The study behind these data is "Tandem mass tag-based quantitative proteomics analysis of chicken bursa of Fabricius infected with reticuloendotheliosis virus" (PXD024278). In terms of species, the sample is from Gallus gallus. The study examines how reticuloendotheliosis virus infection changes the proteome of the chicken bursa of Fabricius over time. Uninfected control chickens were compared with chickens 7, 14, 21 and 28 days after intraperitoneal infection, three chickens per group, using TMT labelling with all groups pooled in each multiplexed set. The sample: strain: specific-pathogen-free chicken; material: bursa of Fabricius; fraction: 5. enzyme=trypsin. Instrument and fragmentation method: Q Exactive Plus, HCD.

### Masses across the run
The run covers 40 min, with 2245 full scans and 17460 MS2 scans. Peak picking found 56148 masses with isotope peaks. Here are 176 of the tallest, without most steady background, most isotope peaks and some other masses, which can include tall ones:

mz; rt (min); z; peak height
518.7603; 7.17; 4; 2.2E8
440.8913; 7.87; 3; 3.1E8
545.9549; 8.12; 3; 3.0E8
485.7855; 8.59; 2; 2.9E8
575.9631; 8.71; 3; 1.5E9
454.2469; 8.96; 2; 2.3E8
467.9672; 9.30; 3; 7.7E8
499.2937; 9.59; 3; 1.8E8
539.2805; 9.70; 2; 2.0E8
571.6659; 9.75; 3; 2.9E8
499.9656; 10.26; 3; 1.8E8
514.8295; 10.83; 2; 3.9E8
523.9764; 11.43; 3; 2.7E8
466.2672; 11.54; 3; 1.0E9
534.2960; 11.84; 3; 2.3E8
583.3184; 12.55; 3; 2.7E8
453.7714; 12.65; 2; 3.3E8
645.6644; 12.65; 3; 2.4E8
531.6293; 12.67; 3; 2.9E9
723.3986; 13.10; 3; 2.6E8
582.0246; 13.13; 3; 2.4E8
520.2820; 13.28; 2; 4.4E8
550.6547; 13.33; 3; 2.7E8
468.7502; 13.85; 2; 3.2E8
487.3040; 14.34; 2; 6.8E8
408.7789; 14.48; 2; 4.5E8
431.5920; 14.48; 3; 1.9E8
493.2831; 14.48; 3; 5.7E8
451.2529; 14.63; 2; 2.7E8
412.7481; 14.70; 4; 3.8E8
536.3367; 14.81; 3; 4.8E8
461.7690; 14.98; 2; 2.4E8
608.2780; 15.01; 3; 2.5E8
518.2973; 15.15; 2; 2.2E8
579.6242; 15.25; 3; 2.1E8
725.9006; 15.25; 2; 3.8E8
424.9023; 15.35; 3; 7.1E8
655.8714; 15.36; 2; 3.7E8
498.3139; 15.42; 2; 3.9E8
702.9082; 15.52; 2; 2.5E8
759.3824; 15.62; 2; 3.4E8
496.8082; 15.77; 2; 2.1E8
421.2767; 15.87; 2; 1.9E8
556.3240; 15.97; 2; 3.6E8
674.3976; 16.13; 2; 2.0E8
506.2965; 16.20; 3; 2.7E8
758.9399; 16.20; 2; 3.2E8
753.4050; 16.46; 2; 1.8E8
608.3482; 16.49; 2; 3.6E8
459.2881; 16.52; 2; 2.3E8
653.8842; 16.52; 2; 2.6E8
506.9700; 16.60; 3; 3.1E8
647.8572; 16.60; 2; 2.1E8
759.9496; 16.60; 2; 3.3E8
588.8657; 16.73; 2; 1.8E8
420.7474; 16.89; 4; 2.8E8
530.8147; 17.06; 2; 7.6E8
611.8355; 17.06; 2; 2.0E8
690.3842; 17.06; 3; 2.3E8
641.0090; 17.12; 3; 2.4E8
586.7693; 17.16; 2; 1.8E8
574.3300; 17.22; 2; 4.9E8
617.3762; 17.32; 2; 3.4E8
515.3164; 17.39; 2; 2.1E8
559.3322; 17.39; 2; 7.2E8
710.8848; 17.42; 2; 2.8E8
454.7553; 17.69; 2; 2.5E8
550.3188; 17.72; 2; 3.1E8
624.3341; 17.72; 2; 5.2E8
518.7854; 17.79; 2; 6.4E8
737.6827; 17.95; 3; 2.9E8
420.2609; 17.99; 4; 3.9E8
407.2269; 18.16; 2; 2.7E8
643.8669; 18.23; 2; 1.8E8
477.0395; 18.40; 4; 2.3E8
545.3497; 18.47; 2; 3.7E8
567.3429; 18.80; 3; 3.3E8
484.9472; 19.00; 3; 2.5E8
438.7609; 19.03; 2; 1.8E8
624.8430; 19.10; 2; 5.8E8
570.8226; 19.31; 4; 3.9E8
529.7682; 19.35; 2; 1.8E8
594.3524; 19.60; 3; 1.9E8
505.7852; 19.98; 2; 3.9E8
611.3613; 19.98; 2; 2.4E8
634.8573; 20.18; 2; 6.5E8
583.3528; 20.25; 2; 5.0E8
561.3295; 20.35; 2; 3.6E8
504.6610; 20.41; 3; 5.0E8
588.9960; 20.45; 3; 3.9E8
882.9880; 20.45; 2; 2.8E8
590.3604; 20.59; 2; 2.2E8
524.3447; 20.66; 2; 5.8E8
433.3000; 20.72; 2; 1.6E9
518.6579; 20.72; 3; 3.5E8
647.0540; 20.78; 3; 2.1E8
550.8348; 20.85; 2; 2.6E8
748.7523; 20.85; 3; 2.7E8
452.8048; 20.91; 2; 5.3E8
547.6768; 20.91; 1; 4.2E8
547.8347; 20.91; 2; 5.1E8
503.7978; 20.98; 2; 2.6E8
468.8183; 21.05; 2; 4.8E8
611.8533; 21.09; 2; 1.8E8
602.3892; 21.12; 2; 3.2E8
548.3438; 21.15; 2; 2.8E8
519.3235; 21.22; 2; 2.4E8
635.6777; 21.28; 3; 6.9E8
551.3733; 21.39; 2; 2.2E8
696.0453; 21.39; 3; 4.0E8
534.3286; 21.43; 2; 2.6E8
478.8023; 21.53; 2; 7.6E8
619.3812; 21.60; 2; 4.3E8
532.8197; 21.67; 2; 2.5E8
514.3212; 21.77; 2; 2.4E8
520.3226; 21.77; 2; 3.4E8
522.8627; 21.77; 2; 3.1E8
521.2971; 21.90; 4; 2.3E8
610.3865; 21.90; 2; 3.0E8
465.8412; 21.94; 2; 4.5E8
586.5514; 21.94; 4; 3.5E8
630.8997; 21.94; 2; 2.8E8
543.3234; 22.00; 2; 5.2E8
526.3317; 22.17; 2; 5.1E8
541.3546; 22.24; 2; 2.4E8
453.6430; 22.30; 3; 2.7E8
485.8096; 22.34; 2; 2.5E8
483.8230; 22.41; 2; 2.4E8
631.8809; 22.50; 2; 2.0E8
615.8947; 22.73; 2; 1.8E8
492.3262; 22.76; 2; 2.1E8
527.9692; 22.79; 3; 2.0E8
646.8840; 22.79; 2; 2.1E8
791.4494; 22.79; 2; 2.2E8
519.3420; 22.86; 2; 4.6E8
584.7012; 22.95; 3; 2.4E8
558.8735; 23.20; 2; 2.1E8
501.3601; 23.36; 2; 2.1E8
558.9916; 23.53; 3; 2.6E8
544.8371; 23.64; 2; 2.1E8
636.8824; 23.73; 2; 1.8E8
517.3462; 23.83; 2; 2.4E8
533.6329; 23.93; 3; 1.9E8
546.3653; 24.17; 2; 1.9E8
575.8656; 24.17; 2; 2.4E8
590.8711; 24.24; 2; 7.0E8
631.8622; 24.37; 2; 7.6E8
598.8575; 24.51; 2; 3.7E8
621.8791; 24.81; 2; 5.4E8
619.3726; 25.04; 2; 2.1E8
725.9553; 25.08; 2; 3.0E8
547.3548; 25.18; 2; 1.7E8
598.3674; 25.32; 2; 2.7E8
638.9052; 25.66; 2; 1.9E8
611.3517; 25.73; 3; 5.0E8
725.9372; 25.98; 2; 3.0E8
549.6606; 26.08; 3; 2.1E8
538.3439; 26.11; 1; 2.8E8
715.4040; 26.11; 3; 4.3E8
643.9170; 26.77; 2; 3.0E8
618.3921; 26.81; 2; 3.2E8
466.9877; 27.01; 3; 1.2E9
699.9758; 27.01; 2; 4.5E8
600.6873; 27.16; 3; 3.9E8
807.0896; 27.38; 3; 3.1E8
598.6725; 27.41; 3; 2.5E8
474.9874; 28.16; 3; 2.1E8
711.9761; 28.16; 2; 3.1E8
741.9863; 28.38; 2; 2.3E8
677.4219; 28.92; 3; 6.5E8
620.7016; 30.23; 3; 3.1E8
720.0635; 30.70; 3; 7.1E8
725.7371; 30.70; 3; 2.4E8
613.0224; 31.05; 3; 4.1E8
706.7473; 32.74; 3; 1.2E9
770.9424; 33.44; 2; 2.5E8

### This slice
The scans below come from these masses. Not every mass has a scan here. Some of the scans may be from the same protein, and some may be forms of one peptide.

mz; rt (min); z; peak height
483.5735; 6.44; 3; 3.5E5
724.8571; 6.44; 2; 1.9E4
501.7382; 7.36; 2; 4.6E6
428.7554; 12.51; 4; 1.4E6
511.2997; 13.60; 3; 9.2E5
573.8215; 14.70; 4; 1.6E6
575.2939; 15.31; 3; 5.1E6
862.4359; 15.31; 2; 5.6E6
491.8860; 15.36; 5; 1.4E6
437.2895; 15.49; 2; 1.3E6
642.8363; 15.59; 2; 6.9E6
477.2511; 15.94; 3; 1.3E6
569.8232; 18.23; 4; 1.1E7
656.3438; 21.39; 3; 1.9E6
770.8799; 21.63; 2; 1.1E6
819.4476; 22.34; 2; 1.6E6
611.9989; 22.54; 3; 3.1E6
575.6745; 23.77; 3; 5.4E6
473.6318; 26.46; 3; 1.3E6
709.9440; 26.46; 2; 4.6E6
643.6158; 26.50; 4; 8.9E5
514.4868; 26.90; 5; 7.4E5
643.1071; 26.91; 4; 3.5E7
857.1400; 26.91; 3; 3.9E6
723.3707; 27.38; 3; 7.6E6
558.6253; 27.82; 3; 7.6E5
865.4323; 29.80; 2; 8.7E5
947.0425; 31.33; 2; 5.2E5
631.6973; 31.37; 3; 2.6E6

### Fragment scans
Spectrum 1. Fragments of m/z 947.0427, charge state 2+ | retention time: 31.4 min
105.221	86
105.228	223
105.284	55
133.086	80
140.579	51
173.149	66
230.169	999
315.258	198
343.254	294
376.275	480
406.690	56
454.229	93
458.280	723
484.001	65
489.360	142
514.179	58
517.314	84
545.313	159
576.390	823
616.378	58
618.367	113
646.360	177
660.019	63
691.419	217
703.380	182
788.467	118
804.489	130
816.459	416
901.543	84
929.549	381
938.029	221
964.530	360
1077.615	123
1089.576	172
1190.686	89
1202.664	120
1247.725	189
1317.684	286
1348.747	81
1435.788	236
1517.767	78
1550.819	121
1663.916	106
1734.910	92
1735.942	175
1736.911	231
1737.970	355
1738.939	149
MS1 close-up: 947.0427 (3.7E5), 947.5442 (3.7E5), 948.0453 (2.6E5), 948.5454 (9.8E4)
Assigned peaks: 376.275 [y1 +K[TMT6plex]] | 489.360 [y2 +L] | 576.390 [y3 +S] | 691.419 [y4 +D] | 964.530 [y6 +C[Carbamidomethyl]I] | 1077.615 [y7 +I] | 1190.686 [y8 +L] | 1247.725 [y9 +G] | 1435.788 [y11 +ST] | 1550.819 [y12 +D] | 343.254 [b1 +[TMT6plex]-L] | 458.280 [b2 +D] | 545.313 [b3 +S] | 646.360 [b4 +T] | 703.380 [b5 +G] | 816.459 [b6 +L] | 929.549 [b7 +I] | 1089.576 [b8 +C[Carbamidomethyl]] | 1202.664 [b9 +I] | 1317.684 [b10 +D] | 315.258 [a1] | 517.314 [a3] | 618.367 [a4] | 788.467 [a6] | 938.029 [p-H2O^2] | 230.169 [tag ion]
Suggested sequence: [TMT6plex]-LDSTGLIC[Carbamidomethyl]IDSLK[TMT6plex] (confidence 99%)

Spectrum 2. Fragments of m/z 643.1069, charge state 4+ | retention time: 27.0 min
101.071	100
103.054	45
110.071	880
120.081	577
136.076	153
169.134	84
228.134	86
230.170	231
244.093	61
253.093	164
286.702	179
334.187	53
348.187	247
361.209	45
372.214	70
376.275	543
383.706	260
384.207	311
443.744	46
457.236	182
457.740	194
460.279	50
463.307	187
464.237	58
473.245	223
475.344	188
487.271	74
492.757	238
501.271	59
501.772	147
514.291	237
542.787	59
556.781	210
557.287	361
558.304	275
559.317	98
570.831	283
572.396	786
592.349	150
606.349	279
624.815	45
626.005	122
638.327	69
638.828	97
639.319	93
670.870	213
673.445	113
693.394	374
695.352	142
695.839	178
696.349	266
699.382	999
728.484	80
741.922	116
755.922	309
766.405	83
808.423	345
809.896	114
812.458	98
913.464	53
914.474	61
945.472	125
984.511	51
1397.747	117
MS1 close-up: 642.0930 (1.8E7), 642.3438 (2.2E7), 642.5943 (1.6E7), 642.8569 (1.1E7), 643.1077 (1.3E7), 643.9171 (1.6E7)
Assigned peaks: 376.275 [y1 +K[TMT6plex]] | 463.307 [y2 +S] | 592.349 [y3 +E] | 693.394 [y4 +T] | 808.423 [y5 +D] | 945.472 [y6 +H] | 473.245 [y6^2] | 372.214 [b4^2] | 514.291 [b7^2 +AVN] | 570.831 [b8^2 +L] | 606.349 [b9^2 +A] | 670.870 [b10^2 +E] | 1397.747 [b11 +G] | 699.382 [b11^2] | 755.922 [b12^2 +I] | 812.458 [b13^2 +I] | 626.005 [b15^3 +HD] | 464.237 [y6-H2O^2] | 228.134 [int. NL] | 253.093 [int. HD] | 110.071 [imm. H] | 230.170 [tag ion]
Suggested sequence: [TMT6plex]-ERVEAVNLAEGIIHDTESK[TMT6plex] with an M+1 precursor (confidence 99%)

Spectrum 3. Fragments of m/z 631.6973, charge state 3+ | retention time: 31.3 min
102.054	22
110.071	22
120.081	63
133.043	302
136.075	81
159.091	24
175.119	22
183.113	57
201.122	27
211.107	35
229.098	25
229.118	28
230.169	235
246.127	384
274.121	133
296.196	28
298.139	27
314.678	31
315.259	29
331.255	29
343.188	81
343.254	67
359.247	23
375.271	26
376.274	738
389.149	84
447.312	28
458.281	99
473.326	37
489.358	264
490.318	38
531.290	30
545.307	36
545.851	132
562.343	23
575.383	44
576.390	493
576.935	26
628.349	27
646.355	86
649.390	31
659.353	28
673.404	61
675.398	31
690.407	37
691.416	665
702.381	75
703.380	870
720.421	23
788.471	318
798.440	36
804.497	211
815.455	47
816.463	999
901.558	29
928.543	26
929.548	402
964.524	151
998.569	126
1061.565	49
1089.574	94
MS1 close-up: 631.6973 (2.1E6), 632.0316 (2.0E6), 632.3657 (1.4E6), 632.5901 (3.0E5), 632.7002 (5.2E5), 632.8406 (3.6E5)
The same neutral mass as scan 1, at another charge and at about the same time. Recurring here: scan 1's b6, b7, b8, y1, y2, y3, y4 and y6.
Assigned peaks: 376.274 [y1 +K[TMT6plex]] | 489.358 [y2 +L] | 576.390 [y3 +S] | 691.416 [y4 +D] | 804.497 [y5 +I] | 964.524 [y6 +C[Carbamidomethyl]] | 343.254 [b1 +[TMT6plex]-L] | 458.281 [b2 +D] | 545.307 [b3 +S] | 646.355 [b4 +T] | 703.380 [b5 +G] | 816.463 [b6 +L] | 929.548 [b7 +I] | 1089.574 [b8 +C[Carbamidomethyl]] | 359.247 [y1-NH3] | 673.404 [y4-H2O] | 628.349 [b4-H2O] | 315.259 [a1] | 788.471 [a6] | 901.558 [a7] | 183.113 [int. SL-H2O] | 201.122 [int. SL] | 229.118 [int. ID] | 246.127 [int. IC[Carbamidomethyl]-CO] | 274.121 [int. IC[Carbamidomethyl]] | 389.149 [int. C[Carbamidomethyl]ID] | 133.043 [imm. C(cam)] | 230.169 [tag ion]
Suggested sequence: [TMT6plex]-LDSTGLIC[Carbamidomethyl]IDSLK[TMT6plex] (confidence 99%)

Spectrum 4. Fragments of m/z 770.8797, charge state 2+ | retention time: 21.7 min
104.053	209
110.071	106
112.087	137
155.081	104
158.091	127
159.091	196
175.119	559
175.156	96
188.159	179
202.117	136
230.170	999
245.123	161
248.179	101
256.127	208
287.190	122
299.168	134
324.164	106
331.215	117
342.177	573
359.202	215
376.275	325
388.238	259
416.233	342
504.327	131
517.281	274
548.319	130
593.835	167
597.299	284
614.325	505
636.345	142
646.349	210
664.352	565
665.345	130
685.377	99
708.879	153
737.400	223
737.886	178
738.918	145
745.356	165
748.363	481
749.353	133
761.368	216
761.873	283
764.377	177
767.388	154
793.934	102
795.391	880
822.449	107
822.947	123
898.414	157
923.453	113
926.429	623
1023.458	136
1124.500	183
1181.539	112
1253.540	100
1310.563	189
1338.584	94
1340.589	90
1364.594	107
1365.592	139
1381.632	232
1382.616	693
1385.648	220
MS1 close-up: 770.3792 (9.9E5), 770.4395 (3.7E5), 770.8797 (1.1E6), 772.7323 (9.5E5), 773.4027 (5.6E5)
Assigned peaks: 175.119 [y1 +R] | 359.202 [y3 +PS] | 614.325 [y6 +PGT] | 745.356 [y7 +M] | 1023.458 [y9 +FM] | 287.190 [b1 +[TMT6plex]-G] | 416.233 [b2 +E] | 517.281 [b3 +T] | 664.352 [b4 +F] | 795.391 [b5 +M] | 926.429 [b6 +M] | 1181.539 [b9 +PGT] | 158.091 [y1-NH3] | 245.123 [y2-NH3] | 342.177 [y3-NH3] | 597.299 [y6-NH3] | 646.349 [b4-H2O] | 388.238 [a2] | 767.388 [a5] | 761.368 [p-H2O^2] | 761.873 [p-NH3^2] | 155.081 [int. PG] | 256.127 [int. PGT] | 104.053 [imm. M] | 112.087 [imm. R-NH3] | 230.170 [tag ion]
Suggested sequence: [TMT6plex]-GETFMMPGTPSR with an M+1 precursor (confidence 99%)

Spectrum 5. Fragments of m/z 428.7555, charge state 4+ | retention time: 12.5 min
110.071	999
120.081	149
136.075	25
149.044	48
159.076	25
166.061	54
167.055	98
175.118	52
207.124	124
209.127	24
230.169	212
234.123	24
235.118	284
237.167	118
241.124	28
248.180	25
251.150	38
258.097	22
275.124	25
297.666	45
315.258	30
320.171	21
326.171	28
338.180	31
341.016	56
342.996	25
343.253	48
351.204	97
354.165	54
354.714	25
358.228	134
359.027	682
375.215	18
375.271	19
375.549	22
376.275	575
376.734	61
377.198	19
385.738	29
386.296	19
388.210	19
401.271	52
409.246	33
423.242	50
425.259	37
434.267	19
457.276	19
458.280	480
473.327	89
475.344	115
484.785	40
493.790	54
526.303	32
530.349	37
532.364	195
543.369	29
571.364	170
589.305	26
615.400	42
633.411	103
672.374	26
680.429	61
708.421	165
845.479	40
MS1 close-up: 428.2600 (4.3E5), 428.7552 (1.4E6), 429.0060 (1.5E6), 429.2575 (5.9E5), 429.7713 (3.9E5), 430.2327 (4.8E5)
Assigned peaks: 376.275 [y1 +K[TMT6plex]] | 475.344 [y2 +V] | 532.364 [y3 +G] | 633.411 [y4 +T] | 385.738 [y5^2 +H] | 434.267 [y6^2 +P] | 343.253 [b1 +[TMT6plex]-L] | 458.280 [b2 +D] | 571.364 [b3 +L] | 708.421 [b4 +H] | 354.714 [b4^2] | 845.479 [b5 +H] | 423.242 [b5^2] | 615.400 [y4-H2O] | 376.734 [y5-H2O^2] | 425.259 [y6-H2O^2] | 493.790 [y7-H2O^2] | 315.258 [a1] | 543.369 [a3] | 680.429 [a4] | 159.076 [int. TG] | 207.124 [int. HP-CO] | 235.118 [int. HP] | 251.150 [int. LH] | 275.124 [int. HH] | 388.210 [int. LHH] | 110.071 [imm. H] | 230.169 [tag ion]
Suggested sequence: [TMT6plex]-LDLHHPHTGVK[TMT6plex] (confidence 99%)

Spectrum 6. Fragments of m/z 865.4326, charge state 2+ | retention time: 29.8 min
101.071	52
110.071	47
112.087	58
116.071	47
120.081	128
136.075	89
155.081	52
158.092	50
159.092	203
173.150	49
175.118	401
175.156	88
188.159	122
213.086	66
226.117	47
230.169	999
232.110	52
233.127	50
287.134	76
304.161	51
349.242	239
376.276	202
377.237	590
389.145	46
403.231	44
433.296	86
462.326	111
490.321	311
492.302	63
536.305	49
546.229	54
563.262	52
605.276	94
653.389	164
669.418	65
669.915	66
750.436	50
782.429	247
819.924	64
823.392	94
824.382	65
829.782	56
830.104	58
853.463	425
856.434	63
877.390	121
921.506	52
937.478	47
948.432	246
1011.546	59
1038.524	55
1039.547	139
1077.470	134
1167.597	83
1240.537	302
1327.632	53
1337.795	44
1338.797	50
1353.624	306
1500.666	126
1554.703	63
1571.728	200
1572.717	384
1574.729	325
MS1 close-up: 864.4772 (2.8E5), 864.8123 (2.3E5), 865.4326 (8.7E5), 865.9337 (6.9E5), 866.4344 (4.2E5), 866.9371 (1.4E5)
Assigned peaks: 175.118 [y1 +R] | 304.161 [y2 +E] | 403.231 [y3 +V] | 563.262 [y4 +C[Carbamidomethyl]] | 877.390 [y6 +WQ] | 948.432 [y7 +A] | 1077.470 [y8 +E] | 1240.537 [y9 +Y] | 1353.624 [y10 +I] | 377.237 [b1 +[TMT6plex]-F] | 490.321 [b2 +I] | 653.389 [b3 +Y] | 782.429 [b4 +E] | 853.463 [b5 +A] | 1039.547 [b6 +W] | 1167.597 [b7 +Q] | 1327.632 [b8 +C[Carbamidomethyl]] | 158.092 [y1-NH3] | 287.134 [y2-NH3] | 546.229 [y4-NH3] | 349.242 [a1] | 462.326 [a2] | 1011.546 [a6] | 856.434 [p-H2O^2] | 389.145 [int. C[Carbamidomethyl]VE] | 101.071 [imm. Q] | 112.087 [imm. R-NH3] | 120.081 [imm. F] | 136.075 [imm. Y] | 159.092 [imm. W] | 230.169 [tag ion]
Suggested sequence: [TMT6plex]-FIYEAWQC[Carbamidomethyl]VER (confidence 99%)

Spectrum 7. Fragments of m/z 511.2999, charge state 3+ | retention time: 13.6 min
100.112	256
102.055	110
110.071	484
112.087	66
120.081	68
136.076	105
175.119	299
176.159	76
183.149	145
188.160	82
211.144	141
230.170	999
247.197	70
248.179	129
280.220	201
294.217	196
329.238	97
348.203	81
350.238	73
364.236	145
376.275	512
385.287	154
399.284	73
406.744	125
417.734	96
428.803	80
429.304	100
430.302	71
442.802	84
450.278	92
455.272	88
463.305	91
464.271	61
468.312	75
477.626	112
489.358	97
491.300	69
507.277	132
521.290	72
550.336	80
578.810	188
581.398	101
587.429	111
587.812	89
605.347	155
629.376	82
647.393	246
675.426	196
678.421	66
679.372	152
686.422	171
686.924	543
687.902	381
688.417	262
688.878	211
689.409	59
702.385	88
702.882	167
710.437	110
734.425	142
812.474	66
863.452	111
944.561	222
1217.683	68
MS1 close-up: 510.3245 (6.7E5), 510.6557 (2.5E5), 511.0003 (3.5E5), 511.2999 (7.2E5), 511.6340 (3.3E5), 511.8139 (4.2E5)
Assigned peaks: 376.275 [y1 +K[TMT6plex]] | 491.300 [y2 +D] | 605.347 [y3 +N] | 329.238 [b1 +[TMT6plex]-V] | 364.236 [b4^2 +RIE] | 464.271 [b6^2 +AE] | 578.810 [b8^2 +ND] | 468.312 [b2-NH3] | 581.398 [b3-NH3] | 710.437 [b4-NH3] | 455.272 [b6-H2O^2] | 102.055 [imm. E] | 112.087 [imm. R-NH3] | 230.170 [tag ion]
Suggested sequence: [TMT6plex]-VRIEAENDK[TMT6plex] (confidence 85%)

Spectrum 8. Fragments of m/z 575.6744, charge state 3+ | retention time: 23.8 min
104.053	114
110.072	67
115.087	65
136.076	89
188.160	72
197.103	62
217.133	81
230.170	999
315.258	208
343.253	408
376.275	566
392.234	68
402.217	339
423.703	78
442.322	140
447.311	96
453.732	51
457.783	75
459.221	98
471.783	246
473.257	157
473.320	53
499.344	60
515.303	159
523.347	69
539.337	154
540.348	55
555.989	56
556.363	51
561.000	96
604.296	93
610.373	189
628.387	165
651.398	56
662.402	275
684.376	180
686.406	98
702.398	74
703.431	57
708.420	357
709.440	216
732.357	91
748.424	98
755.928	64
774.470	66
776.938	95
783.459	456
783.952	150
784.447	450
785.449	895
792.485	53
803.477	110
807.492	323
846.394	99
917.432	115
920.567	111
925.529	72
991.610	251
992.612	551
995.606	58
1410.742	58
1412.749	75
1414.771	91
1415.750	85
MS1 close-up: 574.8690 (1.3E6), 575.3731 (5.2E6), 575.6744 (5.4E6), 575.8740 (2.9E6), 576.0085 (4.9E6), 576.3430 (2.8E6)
Assigned peaks: 376.275 [y1 +K[TMT6plex]] | 539.337 [y2 +Y] | 686.406 [y3 +F] | 783.459 [y4 +P] | 392.234 [y4^2] | 662.402 [y9^2] | 402.217 [b2 +[TMT6plex]-GD] | 515.303 [b3 +I] | 628.387 [b4 +L] | 471.783 [b7^2 +TGR] | 610.373 [b4-H2O] | 925.529 [b7-NH3] | 136.076 [imm. Y] | 230.170 [tag ion]
Suggested sequence: [TMT6plex]-GDILTGRPFYK[TMT6plex] (confidence 99%)

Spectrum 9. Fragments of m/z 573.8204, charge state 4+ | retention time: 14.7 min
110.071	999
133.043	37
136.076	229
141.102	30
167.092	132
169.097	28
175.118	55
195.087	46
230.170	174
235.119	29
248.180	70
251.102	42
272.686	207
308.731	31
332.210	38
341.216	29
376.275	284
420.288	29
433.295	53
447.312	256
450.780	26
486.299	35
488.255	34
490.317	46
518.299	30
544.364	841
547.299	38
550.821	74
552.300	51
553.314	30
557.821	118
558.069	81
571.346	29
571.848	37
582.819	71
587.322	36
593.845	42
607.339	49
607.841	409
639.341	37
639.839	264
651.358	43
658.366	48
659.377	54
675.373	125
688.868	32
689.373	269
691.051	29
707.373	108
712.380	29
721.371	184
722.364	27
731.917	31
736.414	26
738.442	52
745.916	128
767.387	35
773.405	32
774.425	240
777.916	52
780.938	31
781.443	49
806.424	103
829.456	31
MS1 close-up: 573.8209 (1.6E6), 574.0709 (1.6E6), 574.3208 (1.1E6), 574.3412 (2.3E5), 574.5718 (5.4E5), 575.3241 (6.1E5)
Assigned peaks: 376.275 [y1 +K[TMT6plex]] | 447.312 [y2 +A] | 544.364 [y3 +P] | 272.686 [y3^2] | 341.216 [y4^2 +H] | 738.442 [y5 +G] | 518.299 [b5^2] | 582.819 [b6^2 +E] | 639.839 [b7^2 +N] | 721.371 [b8^2 +Y] | 777.916 [b9^2 +L] | 806.424 [b10^2 +G] | 557.821 [p-CH4SO^4] | 141.102 [int. PA-CO] | 167.092 [int. GH-CO] | 169.097 [int. PA] | 195.087 [int. GH] | 235.119 [int. HP] | 110.071 [imm. H] | 136.076 [imm. Y] | 230.170 [tag ion] | 558.069 [p-CH4SO^4 isotope]
Suggested sequence: [TMT6plex]-M[Oxidation]K[TMT6plex]ETAENYLGHPAK[TMT6plex] (confidence 99%)

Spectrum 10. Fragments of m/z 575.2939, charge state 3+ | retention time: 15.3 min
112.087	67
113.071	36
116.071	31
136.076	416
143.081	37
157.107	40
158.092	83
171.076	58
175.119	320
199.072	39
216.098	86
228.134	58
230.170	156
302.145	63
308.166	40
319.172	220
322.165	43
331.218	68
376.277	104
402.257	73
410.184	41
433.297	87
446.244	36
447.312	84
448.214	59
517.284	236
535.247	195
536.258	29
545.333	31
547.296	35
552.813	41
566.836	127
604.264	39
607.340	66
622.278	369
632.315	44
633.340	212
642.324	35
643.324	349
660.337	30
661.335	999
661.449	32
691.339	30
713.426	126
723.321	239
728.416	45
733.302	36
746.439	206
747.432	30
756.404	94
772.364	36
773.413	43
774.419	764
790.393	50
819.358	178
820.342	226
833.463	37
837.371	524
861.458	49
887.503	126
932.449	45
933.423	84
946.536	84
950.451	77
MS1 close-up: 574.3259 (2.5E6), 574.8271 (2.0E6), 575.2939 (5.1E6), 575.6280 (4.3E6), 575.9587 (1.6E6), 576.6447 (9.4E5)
Assigned peaks: 175.119 [y1 +R] | 319.172 [y3 +GS] | 448.214 [y4 +E] | 535.247 [y5 +S] | 622.278 [y6 +S] | 723.321 [y7 +T] | 837.371 [y8 +N] | 950.451 [y9 +L] | 331.218 [b1 +[TMT6plex]-T] | 402.257 [b2 +A] | 517.284 [b3 +D] | 661.335 [b5 +GS] | 774.419 [b6 +L] | 887.503 [b7 +L] | 157.107 [y1-H2O] | 158.092 [y1-NH3] | 302.145 [y3-NH3] | 216.098 [y4-NH3^2] | 604.264 [y6-H2O] | 819.358 [y8-H2O] | 820.342 [y8-NH3] | 410.184 [y8-H2O^2] | 932.449 [y9-H2O] | 933.423 [y9-NH3] | 643.324 [b5-H2O] | 756.404 [b6-H2O] | 633.340 [a5] | 228.134 [int. LN] | 112.087 [imm. R-NH3] | 230.170 [tag ion]
Suggested sequence: [TMT6plex]-TADGSLLNTSSEGSR (confidence 99%)

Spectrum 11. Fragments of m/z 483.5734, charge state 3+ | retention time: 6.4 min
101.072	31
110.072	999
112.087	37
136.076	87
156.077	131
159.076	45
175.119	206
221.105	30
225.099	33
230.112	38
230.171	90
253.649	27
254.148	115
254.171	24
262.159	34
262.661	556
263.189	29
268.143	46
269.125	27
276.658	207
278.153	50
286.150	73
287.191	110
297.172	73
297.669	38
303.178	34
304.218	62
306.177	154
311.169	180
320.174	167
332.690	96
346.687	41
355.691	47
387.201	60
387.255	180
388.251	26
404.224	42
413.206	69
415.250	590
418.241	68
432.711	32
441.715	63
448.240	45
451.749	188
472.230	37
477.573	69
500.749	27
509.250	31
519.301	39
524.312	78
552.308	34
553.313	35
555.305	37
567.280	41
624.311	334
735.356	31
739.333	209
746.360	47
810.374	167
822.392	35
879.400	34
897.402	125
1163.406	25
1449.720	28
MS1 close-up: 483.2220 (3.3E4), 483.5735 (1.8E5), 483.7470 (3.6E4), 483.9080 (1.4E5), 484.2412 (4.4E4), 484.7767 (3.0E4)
Assigned peaks: 175.119 [y1 +R] | 303.178 [y2 +Q] | 404.224 [y3 +T] | 567.280 [y4 +Y] | 624.311 [y5 +G] | 739.333 [y6 +N[Deamidated]] | 810.374 [y7 +A] | 897.402 [y8 +S] | 287.191 [b1 +[TMT6plex]-G] | 415.250 [b2 +Q] | 552.308 [b3 +H] | 276.658 [b3^2] | 320.174 [b4^2 +S] | 355.691 [b5^2 +A] | 413.206 [b6^2 +N[Deamidated]] | 441.715 [b7^2 +G] | 286.150 [y2-NH3] | 387.201 [y3-NH3] | 879.400 [y8-H2O] | 268.143 [b3-NH3^2] | 311.169 [b4-H2O^2] | 346.687 [b5-H2O^2] | 432.711 [b7-H2O^2] | 387.255 [a2] | 524.312 [a3] | 477.573 [p-H2O^3] | 159.076 [int. SA] | 225.099 [int. HS] | 230.112 [int. TQ] | 101.072 [imm. Q] | 110.072 [imm. H] | 112.087 [imm. R-NH3] | 136.076 [imm. Y] | 230.171 [tag ion]
Suggested sequence: [TMT6plex]-GQHSAN[Deamidated]GYTQR (confidence 99%)

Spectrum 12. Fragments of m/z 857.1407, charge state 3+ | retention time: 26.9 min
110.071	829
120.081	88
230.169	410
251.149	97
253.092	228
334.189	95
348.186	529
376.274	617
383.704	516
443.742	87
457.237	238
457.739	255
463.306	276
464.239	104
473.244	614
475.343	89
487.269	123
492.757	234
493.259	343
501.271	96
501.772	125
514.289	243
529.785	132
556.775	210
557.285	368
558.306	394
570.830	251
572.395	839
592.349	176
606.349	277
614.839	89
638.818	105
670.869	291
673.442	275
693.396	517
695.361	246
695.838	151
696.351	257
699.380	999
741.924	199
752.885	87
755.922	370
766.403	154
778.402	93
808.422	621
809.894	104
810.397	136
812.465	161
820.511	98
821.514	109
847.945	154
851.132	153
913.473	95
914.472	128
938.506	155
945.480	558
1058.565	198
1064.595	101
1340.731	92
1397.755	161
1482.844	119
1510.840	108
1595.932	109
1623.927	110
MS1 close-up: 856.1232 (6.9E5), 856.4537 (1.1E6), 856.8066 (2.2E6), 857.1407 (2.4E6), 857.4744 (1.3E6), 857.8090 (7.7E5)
Assigned peaks: 376.274 [y1 +K[TMT6plex]] | 463.306 [y2 +S] | 592.349 [y3 +E] | 693.396 [y4 +T] | 808.422 [y5 +D] | 945.480 [y6 +H] | 473.244 [y6^2] | 1058.565 [y7 +I] | 529.785 [y7^2] | 614.839 [y9^2 +GI] | 514.289 [b7^2] | 570.830 [b8^2 +L] | 606.349 [b9^2 +A] | 1340.731 [b10 +E] | 670.869 [b10^2] | 1397.755 [b11 +G] | 699.380 [b11^2] | 1510.840 [b12 +I] | 755.922 [b12^2] | 1623.927 [b13 +I] | 812.465 [b13^2] | 938.506 [b15^2 +HD] | 464.239 [y6-H2O^2] | 1482.844 [a12] | 1595.932 [a13] | 851.132 [p-NH3^3] | 251.149 [int. IH] | 253.092 [int. HD] | 110.071 [imm. H] | 230.169 [tag ion]
Suggested sequence: [TMT6plex]-ERVEAVNLAEGIIHDTESK[TMT6plex] with an M+1 precursor (confidence 99%)

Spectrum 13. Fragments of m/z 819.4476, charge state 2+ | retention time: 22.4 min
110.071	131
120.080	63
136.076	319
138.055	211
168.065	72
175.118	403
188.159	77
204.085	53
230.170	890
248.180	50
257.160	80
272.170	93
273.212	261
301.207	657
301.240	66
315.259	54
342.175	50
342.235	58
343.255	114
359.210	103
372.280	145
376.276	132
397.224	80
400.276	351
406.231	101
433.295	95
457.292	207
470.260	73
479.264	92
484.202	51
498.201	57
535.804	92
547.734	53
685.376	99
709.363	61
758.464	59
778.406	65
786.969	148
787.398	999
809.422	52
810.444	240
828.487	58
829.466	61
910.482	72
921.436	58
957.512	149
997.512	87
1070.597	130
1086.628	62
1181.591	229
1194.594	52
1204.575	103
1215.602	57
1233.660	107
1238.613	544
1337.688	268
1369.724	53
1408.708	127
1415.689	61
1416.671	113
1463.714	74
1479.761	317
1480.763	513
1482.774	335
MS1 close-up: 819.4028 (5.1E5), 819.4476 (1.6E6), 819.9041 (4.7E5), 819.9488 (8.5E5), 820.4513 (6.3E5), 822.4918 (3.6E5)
Assigned peaks: 175.118 [y1 +R] | 809.422 [y6] | 910.482 [y7 +T] | 997.512 [y8 +S] | 1181.591 [y10 +PS] | 1238.613 [y11 +G] | 1337.688 [y12 +V] | 301.207 [b1 +[TMT6plex]-A] | 400.276 [b2 +V] | 457.292 [b3 +G] | 829.466 [b7] | 957.512 [b8 +Q] | 1070.597 [b9 +L] | 1233.660 [b10 +Y] | 257.160 [y2-NH3] | 273.212 [a1] | 372.280 [a2] | 810.444 [p-H2O^2] | 136.076 [imm. Y] | 230.170 [tag ion]
Suggested sequence: [TMT6plex]-AVGPSSTQLYMVR (confidence 99%)

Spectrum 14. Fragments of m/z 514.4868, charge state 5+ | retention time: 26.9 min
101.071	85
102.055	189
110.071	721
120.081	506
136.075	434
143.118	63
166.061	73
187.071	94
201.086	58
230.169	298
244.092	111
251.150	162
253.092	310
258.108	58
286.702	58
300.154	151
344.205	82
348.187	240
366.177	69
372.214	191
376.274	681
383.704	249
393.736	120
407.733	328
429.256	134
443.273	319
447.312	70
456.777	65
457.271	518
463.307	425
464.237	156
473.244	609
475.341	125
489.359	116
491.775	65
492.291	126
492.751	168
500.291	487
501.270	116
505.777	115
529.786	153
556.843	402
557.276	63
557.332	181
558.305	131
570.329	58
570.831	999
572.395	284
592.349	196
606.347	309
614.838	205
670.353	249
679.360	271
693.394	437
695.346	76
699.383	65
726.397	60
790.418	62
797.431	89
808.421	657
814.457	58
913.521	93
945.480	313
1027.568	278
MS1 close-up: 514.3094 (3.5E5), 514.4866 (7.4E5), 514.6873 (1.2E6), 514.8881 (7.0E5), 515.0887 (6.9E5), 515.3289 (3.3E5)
Assigned peaks: 376.274 [y1 +K[TMT6plex]] | 463.307 [y2 +S] | 592.349 [y3 +E] | 693.394 [y4 +T] | 808.421 [y5 +D] | 945.480 [y6 +H] | 473.244 [y6^2] | 529.786 [y7^2 +I] | 614.838 [y9^2 +GI] | 679.360 [y10^2 +E] | 372.214 [b4^2] | 814.457 [b5 +A] | 407.733 [b5^2] | 913.521 [b6 +V] | 457.271 [b6^2] | 1027.568 [b7 +N] | 570.831 [b8^2 +L] | 606.347 [b9^2 +A] | 699.383 [b11^2 +EG] | 790.418 [y5-H2O] | 464.237 [y6-H2O^2] | 670.353 [y10-H2O^2] | 726.397 [b4-NH3] | 797.431 [b5-NH3] | 505.777 [b7-NH3^2] | 187.071 [int. EG] | 201.086 [int. EA] | 251.150 [int. IH] | 253.092 [int. HD] | 258.108 [int. AEG] | 300.154 [int. VEA] | 366.177 [int. IHD] | 102.055 [imm. E] | 110.071 [imm. H] | 230.169 [tag ion]
Suggested sequence: [TMT6plex]-ERVEAVNLAEGIIHDTESK[TMT6plex] (confidence 99%)

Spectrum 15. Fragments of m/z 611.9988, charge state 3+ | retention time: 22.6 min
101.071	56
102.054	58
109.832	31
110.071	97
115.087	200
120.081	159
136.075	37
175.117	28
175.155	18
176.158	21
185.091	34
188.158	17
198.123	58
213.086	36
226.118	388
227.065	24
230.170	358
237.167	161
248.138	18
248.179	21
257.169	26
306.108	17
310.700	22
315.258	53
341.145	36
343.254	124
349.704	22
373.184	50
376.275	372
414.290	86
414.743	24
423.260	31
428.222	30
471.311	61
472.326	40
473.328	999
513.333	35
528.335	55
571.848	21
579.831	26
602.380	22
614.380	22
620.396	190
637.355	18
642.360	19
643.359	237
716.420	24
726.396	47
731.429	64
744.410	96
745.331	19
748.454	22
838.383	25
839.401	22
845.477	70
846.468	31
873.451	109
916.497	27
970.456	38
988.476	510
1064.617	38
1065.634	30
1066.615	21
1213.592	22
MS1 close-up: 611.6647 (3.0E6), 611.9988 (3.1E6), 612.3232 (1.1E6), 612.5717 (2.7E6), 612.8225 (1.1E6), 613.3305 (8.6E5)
Assigned peaks: 376.275 [y1 +K[TMT6plex]] | 473.328 [y2 +P] | 237.167 [y2^2] | 620.396 [y3 +F] | 310.700 [y3^2] | 748.454 [y4 +Q] | 423.260 [y5^2 +P] | 343.254 [b1 +[TMT6plex]-L] | 414.290 [b2 +A] | 471.311 [b3 +G] | 528.335 [b4 +G] | 643.359 [b5 +D] | 744.410 [b6 +T] | 873.451 [b7 +E] | 988.476 [b8 +D] | 1213.592 [b10 +PQ] | 731.429 [y4-NH3] | 414.743 [y5-NH3^2] | 726.396 [b6-H2O] | 315.258 [a1] | 185.091 [int. DP-CO] | 198.123 [int. PQ-CO] | 213.086 [int. DP] | 226.118 [int. PQ] | 341.145 [int. DPQ] | 373.184 [int. PQF] | 101.071 [imm. Q] | 102.054 [imm. E] | 120.081 [imm. F] | 230.170 [tag ion]
Suggested sequence: [TMT6plex]-LAGGDTEDPQFPK[TMT6plex] with an M+1 precursor (confidence 99%)

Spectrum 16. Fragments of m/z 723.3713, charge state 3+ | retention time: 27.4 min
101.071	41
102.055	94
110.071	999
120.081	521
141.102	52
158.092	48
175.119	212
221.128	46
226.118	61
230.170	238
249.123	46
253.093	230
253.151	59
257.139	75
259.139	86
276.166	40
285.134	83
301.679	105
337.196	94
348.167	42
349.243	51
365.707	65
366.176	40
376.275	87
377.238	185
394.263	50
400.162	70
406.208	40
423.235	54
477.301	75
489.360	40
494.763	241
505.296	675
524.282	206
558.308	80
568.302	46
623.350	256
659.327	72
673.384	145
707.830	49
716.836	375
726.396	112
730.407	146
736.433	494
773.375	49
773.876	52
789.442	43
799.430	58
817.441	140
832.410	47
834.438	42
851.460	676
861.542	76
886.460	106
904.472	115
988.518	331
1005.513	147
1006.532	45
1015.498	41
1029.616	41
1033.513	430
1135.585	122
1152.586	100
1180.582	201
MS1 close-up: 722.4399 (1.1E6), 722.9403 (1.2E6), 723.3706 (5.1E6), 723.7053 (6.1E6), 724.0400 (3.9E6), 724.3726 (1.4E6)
Assigned peaks: 175.119 [y1 +R] | 276.166 [y2 +T] | 423.235 [y3 +F] | 524.282 [y4 +T] | 623.350 [y5 +V] | 736.433 [y6 +L] | 851.460 [y7 +D] | 988.518 [y8 +H] | 494.763 [y8^2] | 1135.585 [y9 +F] | 568.302 [y9^2] | 832.410 [y15^2] | 377.238 [b1 +[TMT6plex]-F] | 505.296 [b2 +Q] | 673.384 [b4 +PA] | 730.407 [b5 +G] | 817.441 [b6 +S] | 904.472 [b7 +S] | 1033.513 [b8 +E] | 1180.582 [b9 +F] | 659.327 [b10^2 +H] | 716.836 [b11^2 +D] | 773.375 [b12^2 +L] | 158.092 [y1-NH3] | 259.139 [y2-NH3] | 406.208 [y3-NH3] | 834.438 [y7-NH3] | 799.430 [b6-H2O] | 886.460 [b7-H2O] | 1015.498 [b8-H2O] | 707.830 [b11-H2O^2] | 349.243 [a1] | 477.301 [a2] | 789.442 [a6] | 1005.513 [a8] | 1152.586 [a9] | 221.128 [int. TF-CO] | 226.118 [int. QP] | 249.123 [int. TF] | 253.093 [int. HD] | 257.139 [int. FH-CO] | 285.134 [int. FH] | 366.176 [int. HDL] | 400.162 [int. FHD] | 101.071 [imm. Q] | 102.055 [imm. E] | 110.071 [imm. H] | 120.081 [imm. F] | 230.170 [tag ion] | 773.876 [b12^2 isotope]
Suggested sequence: [TMT6plex]-FQPAGSSEFHDLVTFTR (confidence 99%)

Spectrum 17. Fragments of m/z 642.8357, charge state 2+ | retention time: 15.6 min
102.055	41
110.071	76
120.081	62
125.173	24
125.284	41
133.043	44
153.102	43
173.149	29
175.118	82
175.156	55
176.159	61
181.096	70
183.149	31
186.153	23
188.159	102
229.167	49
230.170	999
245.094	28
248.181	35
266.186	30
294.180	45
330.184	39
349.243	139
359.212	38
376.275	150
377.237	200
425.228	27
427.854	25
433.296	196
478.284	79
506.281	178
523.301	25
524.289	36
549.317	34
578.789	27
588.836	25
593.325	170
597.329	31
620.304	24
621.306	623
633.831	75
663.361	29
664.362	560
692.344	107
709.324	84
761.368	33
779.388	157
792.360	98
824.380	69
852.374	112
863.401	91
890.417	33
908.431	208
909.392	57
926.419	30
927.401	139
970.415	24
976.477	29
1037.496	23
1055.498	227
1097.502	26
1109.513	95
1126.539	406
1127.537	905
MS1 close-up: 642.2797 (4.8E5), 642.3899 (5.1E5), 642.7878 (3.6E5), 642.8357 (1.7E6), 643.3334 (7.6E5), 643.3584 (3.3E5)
Assigned peaks: 376.275 [y1 +K[TMT6plex]] | 433.296 [y2 +G] | 593.325 [y3 +C[Carbamidomethyl]] | 664.362 [y4 +A] | 779.388 [y5 +D] | 908.431 [y6 +E] | 377.237 [b1 +[TMT6plex]-F] | 506.281 [b2 +E] | 621.306 [b3 +D] | 692.344 [b4 +A] | 852.374 [b5 +C[Carbamidomethyl]] | 909.392 [b6 +G] | 890.417 [y6-H2O] | 349.243 [a1] | 478.284 [a2] | 824.380 [a5] | 633.831 [p-H2O^2] | 102.055 [imm. E] | 120.081 [imm. F] | 133.043 [imm. C(cam)] | 230.170 [tag ion]
Suggested sequence: [TMT6plex]-FEDAC[Carbamidomethyl]GK[TMT6plex] (confidence 99%)

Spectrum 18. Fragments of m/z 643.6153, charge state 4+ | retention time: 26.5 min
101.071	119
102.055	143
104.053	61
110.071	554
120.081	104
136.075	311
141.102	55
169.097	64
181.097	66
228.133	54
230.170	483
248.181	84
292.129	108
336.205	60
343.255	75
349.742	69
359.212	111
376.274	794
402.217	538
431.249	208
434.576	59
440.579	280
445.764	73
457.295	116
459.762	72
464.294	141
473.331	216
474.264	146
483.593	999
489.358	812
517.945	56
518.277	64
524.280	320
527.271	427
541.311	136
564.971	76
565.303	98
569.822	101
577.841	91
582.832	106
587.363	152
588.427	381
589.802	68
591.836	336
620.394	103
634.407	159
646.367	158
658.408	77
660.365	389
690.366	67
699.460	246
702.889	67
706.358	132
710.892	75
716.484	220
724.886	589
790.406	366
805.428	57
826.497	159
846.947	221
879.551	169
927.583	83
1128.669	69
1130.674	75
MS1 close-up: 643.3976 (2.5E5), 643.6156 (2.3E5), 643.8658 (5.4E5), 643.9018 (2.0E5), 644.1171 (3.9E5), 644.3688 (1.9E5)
Assigned peaks: 376.274 [y1 +K[TMT6plex]] | 489.358 [y2 +I] | 588.427 [y3 +V] | 716.484 [y4 +Q] | 879.551 [y5 +Y] | 402.217 [b2 +[TMT6plex]-GD] | 336.205 [b4^2 +IR] | 541.311 [b8^2] | 591.836 [b9^2 +T] | 660.365 [b10^2 +H] | 440.579 [b10^3] | 724.886 [b11^2 +E] | 483.593 [b11^3] | 790.406 [b12^2 +M] | 527.271 [b12^3] | 846.947 [b13^2 +L] | 564.971 [b13^3] | 699.460 [y4-NH3] | 582.832 [b9-H2O^2] | 141.102 [int. PA-CO] | 169.097 [int. PA] | 228.133 [int. QV] | 292.129 [int. YQ] | 101.071 [imm. Q] | 102.055 [imm. E] | 104.053 [imm. M] | 110.071 [imm. H] | 136.075 [imm. Y] | 230.170 [tag ion] | 565.303 [b13^3 isotope]
Suggested sequence: [TMT6plex]-GDIRPAIETHEMLYQVIK[TMT6plex] (confidence 99%)

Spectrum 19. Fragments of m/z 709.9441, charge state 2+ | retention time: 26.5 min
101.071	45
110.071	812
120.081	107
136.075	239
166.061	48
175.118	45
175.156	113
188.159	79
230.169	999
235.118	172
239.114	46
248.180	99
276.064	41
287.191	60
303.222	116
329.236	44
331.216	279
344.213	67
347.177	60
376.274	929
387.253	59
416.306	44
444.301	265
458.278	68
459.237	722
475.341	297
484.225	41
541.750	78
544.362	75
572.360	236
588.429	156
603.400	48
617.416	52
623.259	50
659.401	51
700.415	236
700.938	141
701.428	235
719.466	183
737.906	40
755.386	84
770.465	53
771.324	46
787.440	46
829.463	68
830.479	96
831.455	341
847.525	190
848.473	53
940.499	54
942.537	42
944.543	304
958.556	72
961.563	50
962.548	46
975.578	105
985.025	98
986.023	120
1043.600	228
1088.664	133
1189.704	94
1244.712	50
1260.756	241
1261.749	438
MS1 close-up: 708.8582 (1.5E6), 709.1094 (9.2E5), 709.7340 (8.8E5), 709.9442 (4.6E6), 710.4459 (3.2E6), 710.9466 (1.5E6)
Assigned peaks: 376.274 [y1 +K[TMT6plex]] | 475.341 [y2 +V] | 588.429 [y3 +L] | 719.466 [y4 +M] | 847.525 [y5 +Q] | 975.578 [y6 +Q] | 1088.664 [y7 +L] | 331.216 [b1 +[TMT6plex]-T] | 444.301 [b2 +L] | 572.360 [b3 +Q] | 700.415 [b4 +Q] | 831.455 [b5 +M] | 944.543 [b6 +L] | 1043.600 [b7 +V] | 958.556 [y6-NH3] | 303.222 [a1] | 416.306 [a2] | 544.362 [a3] | 700.938 [p-H2O^2] | 701.428 [p-NH3^2] | 101.071 [imm. Q] | 230.169 [tag ion]
Suggested sequence: [TMT6plex]-TLQQMLVK[TMT6plex] (confidence 99%)

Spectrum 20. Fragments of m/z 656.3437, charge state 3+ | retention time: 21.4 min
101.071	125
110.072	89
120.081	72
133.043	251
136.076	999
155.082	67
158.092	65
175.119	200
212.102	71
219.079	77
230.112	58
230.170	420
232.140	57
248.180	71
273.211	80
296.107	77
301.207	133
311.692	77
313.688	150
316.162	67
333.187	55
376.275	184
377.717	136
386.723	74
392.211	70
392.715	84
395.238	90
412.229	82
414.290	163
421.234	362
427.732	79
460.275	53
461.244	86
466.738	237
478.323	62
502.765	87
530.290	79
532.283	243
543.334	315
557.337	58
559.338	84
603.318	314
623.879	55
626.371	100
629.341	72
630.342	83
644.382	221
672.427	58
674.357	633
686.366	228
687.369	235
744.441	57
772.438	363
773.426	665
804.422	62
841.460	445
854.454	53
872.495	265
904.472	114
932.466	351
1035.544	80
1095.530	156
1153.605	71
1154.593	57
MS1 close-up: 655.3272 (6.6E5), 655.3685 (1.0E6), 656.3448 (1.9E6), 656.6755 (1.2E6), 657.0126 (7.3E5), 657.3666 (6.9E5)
Assigned peaks: 175.119 [y1 +R] | 232.140 [y2 +G] | 333.187 [y3 +T] | 461.244 [y4 +Q] | 532.283 [y5 +A] | 603.318 [y6 +A] | 674.357 [y7 +A] | 773.426 [y8 +V] | 872.495 [y9 +V] | 1035.544 [y10 +Y] | 301.207 [b1 +[TMT6plex]-A] | 414.290 [b2 +I] | 543.334 [b3 +E] | 644.382 [b4 +T] | 772.438 [b5 +Q] | 932.466 [b6 +C[Carbamidomethyl]] | 1095.530 [b7 +Y] | 158.092 [y1-NH3] | 316.162 [y3-NH3] | 626.371 [b4-H2O] | 273.211 [a1] | 744.441 [a5] | 904.472 [a6] | 212.102 [int. TQ-H2O] | 230.112 [int. TQ] | 101.071 [imm. Q] | 133.043 [imm. C(cam)] | 136.076 [imm. Y] | 230.170 [tag ion]
Suggested sequence: [TMT6plex]-AIETQC[Carbamidomethyl]YVVAAAQTGR (confidence 99%)

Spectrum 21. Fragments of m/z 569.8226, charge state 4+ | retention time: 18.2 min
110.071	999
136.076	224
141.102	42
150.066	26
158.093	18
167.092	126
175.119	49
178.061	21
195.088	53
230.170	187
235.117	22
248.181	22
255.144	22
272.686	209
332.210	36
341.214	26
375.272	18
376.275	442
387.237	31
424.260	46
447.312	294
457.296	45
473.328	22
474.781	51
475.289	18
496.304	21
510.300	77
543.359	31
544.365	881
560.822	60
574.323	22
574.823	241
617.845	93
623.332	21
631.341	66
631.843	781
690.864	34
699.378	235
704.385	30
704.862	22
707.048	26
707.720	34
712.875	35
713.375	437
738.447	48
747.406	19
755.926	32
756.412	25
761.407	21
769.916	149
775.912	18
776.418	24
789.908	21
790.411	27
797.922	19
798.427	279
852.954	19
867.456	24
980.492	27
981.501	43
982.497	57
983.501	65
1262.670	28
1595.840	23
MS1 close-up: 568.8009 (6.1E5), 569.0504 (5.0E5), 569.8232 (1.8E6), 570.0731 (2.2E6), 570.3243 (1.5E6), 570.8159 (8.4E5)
Compared with scan 9, this peptide measures about 15.99 Da lighter. Shared peaks include that scan's y1, y2, y3, y3^2, y4^2 and y5. Shifted by that mass, divided by the ion's charge: that scan's b5^2 to 510.300, b6^2 to 574.823, b7^2 to 631.843, b8^2 to 713.375, b9^2 to 769.916.
Assigned peaks: 376.275 [y1 +K[TMT6plex]] | 447.312 [y2 +A] | 544.365 [y3 +P] | 272.686 [y3^2] | 341.214 [y4^2 +H] | 738.447 [y5 +G] | 424.260 [b3^2 +[TMT6plex]-MK[TMT6plex]E] | 474.781 [b4^2 +T] | 510.300 [b5^2 +A] | 574.823 [b6^2 +E] | 1262.670 [b7 +N] | 631.843 [b7^2] | 713.375 [b8^2 +Y] | 769.916 [b9^2 +L] | 1595.840 [b10 +G] | 798.427 [b10^2] | 623.332 [b7-NH3^2] | 704.862 [b8-NH3^2] | 761.407 [b9-NH3^2] | 789.908 [b10-NH3^2] | 167.092 [int. GH-CO] | 195.088 [int. GH] | 235.117 [int. HP] | 110.071 [imm. H] | 136.076 [imm. Y] | 230.170 [tag ion] | 790.411 [b10-NH3^2 isotope]
Suggested sequence: [TMT6plex]-MK[TMT6plex]ETAENYLGHPAK[TMT6plex] (confidence 99%)

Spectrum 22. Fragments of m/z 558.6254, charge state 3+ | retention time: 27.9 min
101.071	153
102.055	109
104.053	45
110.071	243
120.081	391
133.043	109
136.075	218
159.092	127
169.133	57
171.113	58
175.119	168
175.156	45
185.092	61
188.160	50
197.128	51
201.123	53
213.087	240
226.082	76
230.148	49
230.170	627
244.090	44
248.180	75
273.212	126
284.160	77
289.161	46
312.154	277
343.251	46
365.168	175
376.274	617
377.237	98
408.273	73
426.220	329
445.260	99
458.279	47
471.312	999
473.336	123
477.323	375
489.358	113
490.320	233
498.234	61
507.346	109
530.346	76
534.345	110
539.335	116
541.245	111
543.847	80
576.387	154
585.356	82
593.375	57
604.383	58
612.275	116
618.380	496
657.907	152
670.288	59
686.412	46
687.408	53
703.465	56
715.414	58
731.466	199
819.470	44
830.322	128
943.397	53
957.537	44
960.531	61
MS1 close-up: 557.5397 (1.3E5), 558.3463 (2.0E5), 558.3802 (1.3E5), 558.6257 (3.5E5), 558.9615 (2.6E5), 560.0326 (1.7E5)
Assigned peaks: 175.119 [y1 +R] | 289.161 [y2 +N] | 426.220 [y3 +H] | 541.245 [y4 +N[Deamidated]] | 670.288 [y5 +E] | 830.322 [y6 +C[Carbamidomethyl]] | 943.397 [y7 +L] | 377.237 [b1 +[TMT6plex]-F] | 490.320 [b2 +L] | 618.380 [b3 +Q] | 731.466 [b4 +L] | 703.465 [a4] | 101.071 [imm. Q] | 102.055 [imm. E] | 110.071 [imm. H] | 120.081 [imm. F] | 133.043 [imm. C(cam)] | 230.170 [tag ion]
Suggested sequence: [TMT6plex]-FLQLLC[Carbamidomethyl]EN[Deamidated]HNR (confidence 99%)

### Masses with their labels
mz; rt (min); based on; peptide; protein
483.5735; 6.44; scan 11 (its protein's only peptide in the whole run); [TMT6plex]-GQHSAN[Deamidated]GYTQR; KBTBD8 (rests on one peptide)
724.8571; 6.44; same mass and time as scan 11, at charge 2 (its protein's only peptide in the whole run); [TMT6plex]-GQHSAN[Deamidated]GYTQR; KBTBD8 (rests on one peptide)
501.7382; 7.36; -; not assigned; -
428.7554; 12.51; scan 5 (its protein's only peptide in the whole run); [TMT6plex]-LDLHHPHTGVK[TMT6plex]; ZC3H8 (rests on one peptide)
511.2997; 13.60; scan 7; [TMT6plex]-VRIEAENDK[TMT6plex]; FMR1
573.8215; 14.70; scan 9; [TMT6plex]-M[Oxidation]K[TMT6plex]ETAENYLGHPAK[TMT6plex]; HSPA9
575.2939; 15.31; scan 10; [TMT6plex]-TADGSLLNTSSEGSR; FMR1
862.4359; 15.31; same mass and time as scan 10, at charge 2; [TMT6plex]-TADGSLLNTSSEGSR; FMR1
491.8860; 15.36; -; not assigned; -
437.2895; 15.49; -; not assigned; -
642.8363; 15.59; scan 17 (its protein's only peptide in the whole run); [TMT6plex]-FEDAC[Carbamidomethyl]GK[TMT6plex]; RALBP1 (rests on one peptide)
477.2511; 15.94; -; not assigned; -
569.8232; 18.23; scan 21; [TMT6plex]-MK[TMT6plex]ETAENYLGHPAK[TMT6plex]; HSPA9
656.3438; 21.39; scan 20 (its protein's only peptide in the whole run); [TMT6plex]-AIETQC[Carbamidomethyl]YVVAAAQTGR; Deaminated glutathione amidase (A0A8V1AH26) (rests on one peptide)
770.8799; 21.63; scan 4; [TMT6plex]-GETFMMPGTPSR with an M+1 precursor; ITPR3
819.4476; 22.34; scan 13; [TMT6plex]-AVGPSSTQLYMVR; CYFIP2
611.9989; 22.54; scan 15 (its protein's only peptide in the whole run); [TMT6plex]-LAGGDTEDPQFPK[TMT6plex] with an M+1 precursor; QSOX1 (rests on one peptide)
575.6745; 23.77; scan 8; [TMT6plex]-GDILTGRPFYK[TMT6plex]; FBN2
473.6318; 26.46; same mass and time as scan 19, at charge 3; [TMT6plex]-TLQQMLVK[TMT6plex]; ITPR3
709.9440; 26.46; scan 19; [TMT6plex]-TLQQMLVK[TMT6plex]; ITPR3
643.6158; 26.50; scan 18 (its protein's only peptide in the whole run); [TMT6plex]-GDIRPAIETHEMLYQVIK[TMT6plex]; EDEM3 (rests on one peptide)
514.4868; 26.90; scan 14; [TMT6plex]-ERVEAVNLAEGIIHDTESK[TMT6plex]; HSPA9
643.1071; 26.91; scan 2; [TMT6plex]-ERVEAVNLAEGIIHDTESK[TMT6plex] with an M+1 precursor; HSPA9
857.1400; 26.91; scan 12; [TMT6plex]-ERVEAVNLAEGIIHDTESK[TMT6plex] with an M+1 precursor; HSPA9
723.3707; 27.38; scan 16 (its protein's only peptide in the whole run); [TMT6plex]-FQPAGSSEFHDLVTFTR; IGSF3 (rests on one peptide)
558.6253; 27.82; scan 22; [TMT6plex]-FLQLLC[Carbamidomethyl]EN[Deamidated]HNR; ITPR3
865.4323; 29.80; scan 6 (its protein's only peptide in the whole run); [TMT6plex]-FIYEAWQC[Carbamidomethyl]VER; MCRIP1 (rests on one peptide)
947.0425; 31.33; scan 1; [TMT6plex]-LDSTGLIC[Carbamidomethyl]IDSLK[TMT6plex]; FBN2
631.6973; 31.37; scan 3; [TMT6plex]-LDSTGLIC[Carbamidomethyl]IDSLK[TMT6plex]; FBN2

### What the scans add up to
- Scans 1, 3 and 8: 2 peptides of Fibrillin-2 (FBN2, A0A8V0YHR1). These scans cover residues 756-768 and 935-945 of its 2781 residues.
- Scans 2, 9, 12, 14 and 21: 2 peptides of Stress-70 protein, mitochondrial (HSPA9, Q5ZM98). These scans cover residues 176-189 and 579-597 of its 675 residues.
- Scans 4, 19 and 22: 3 peptides of Inositol 1,4,5-trisphosphate receptor (ITPR3, A0A8V1ACE6). These scans cover residues 1665-1672, 1827-1838 and 1873-1883 of its 2664 residues.
- Scans 7 and 10: 2 peptides of Fragile X messenger ribonucleoprotein 1 (FMR1, F1NF19). These scans cover residues 316-324 and 506-520 of its 548 residues.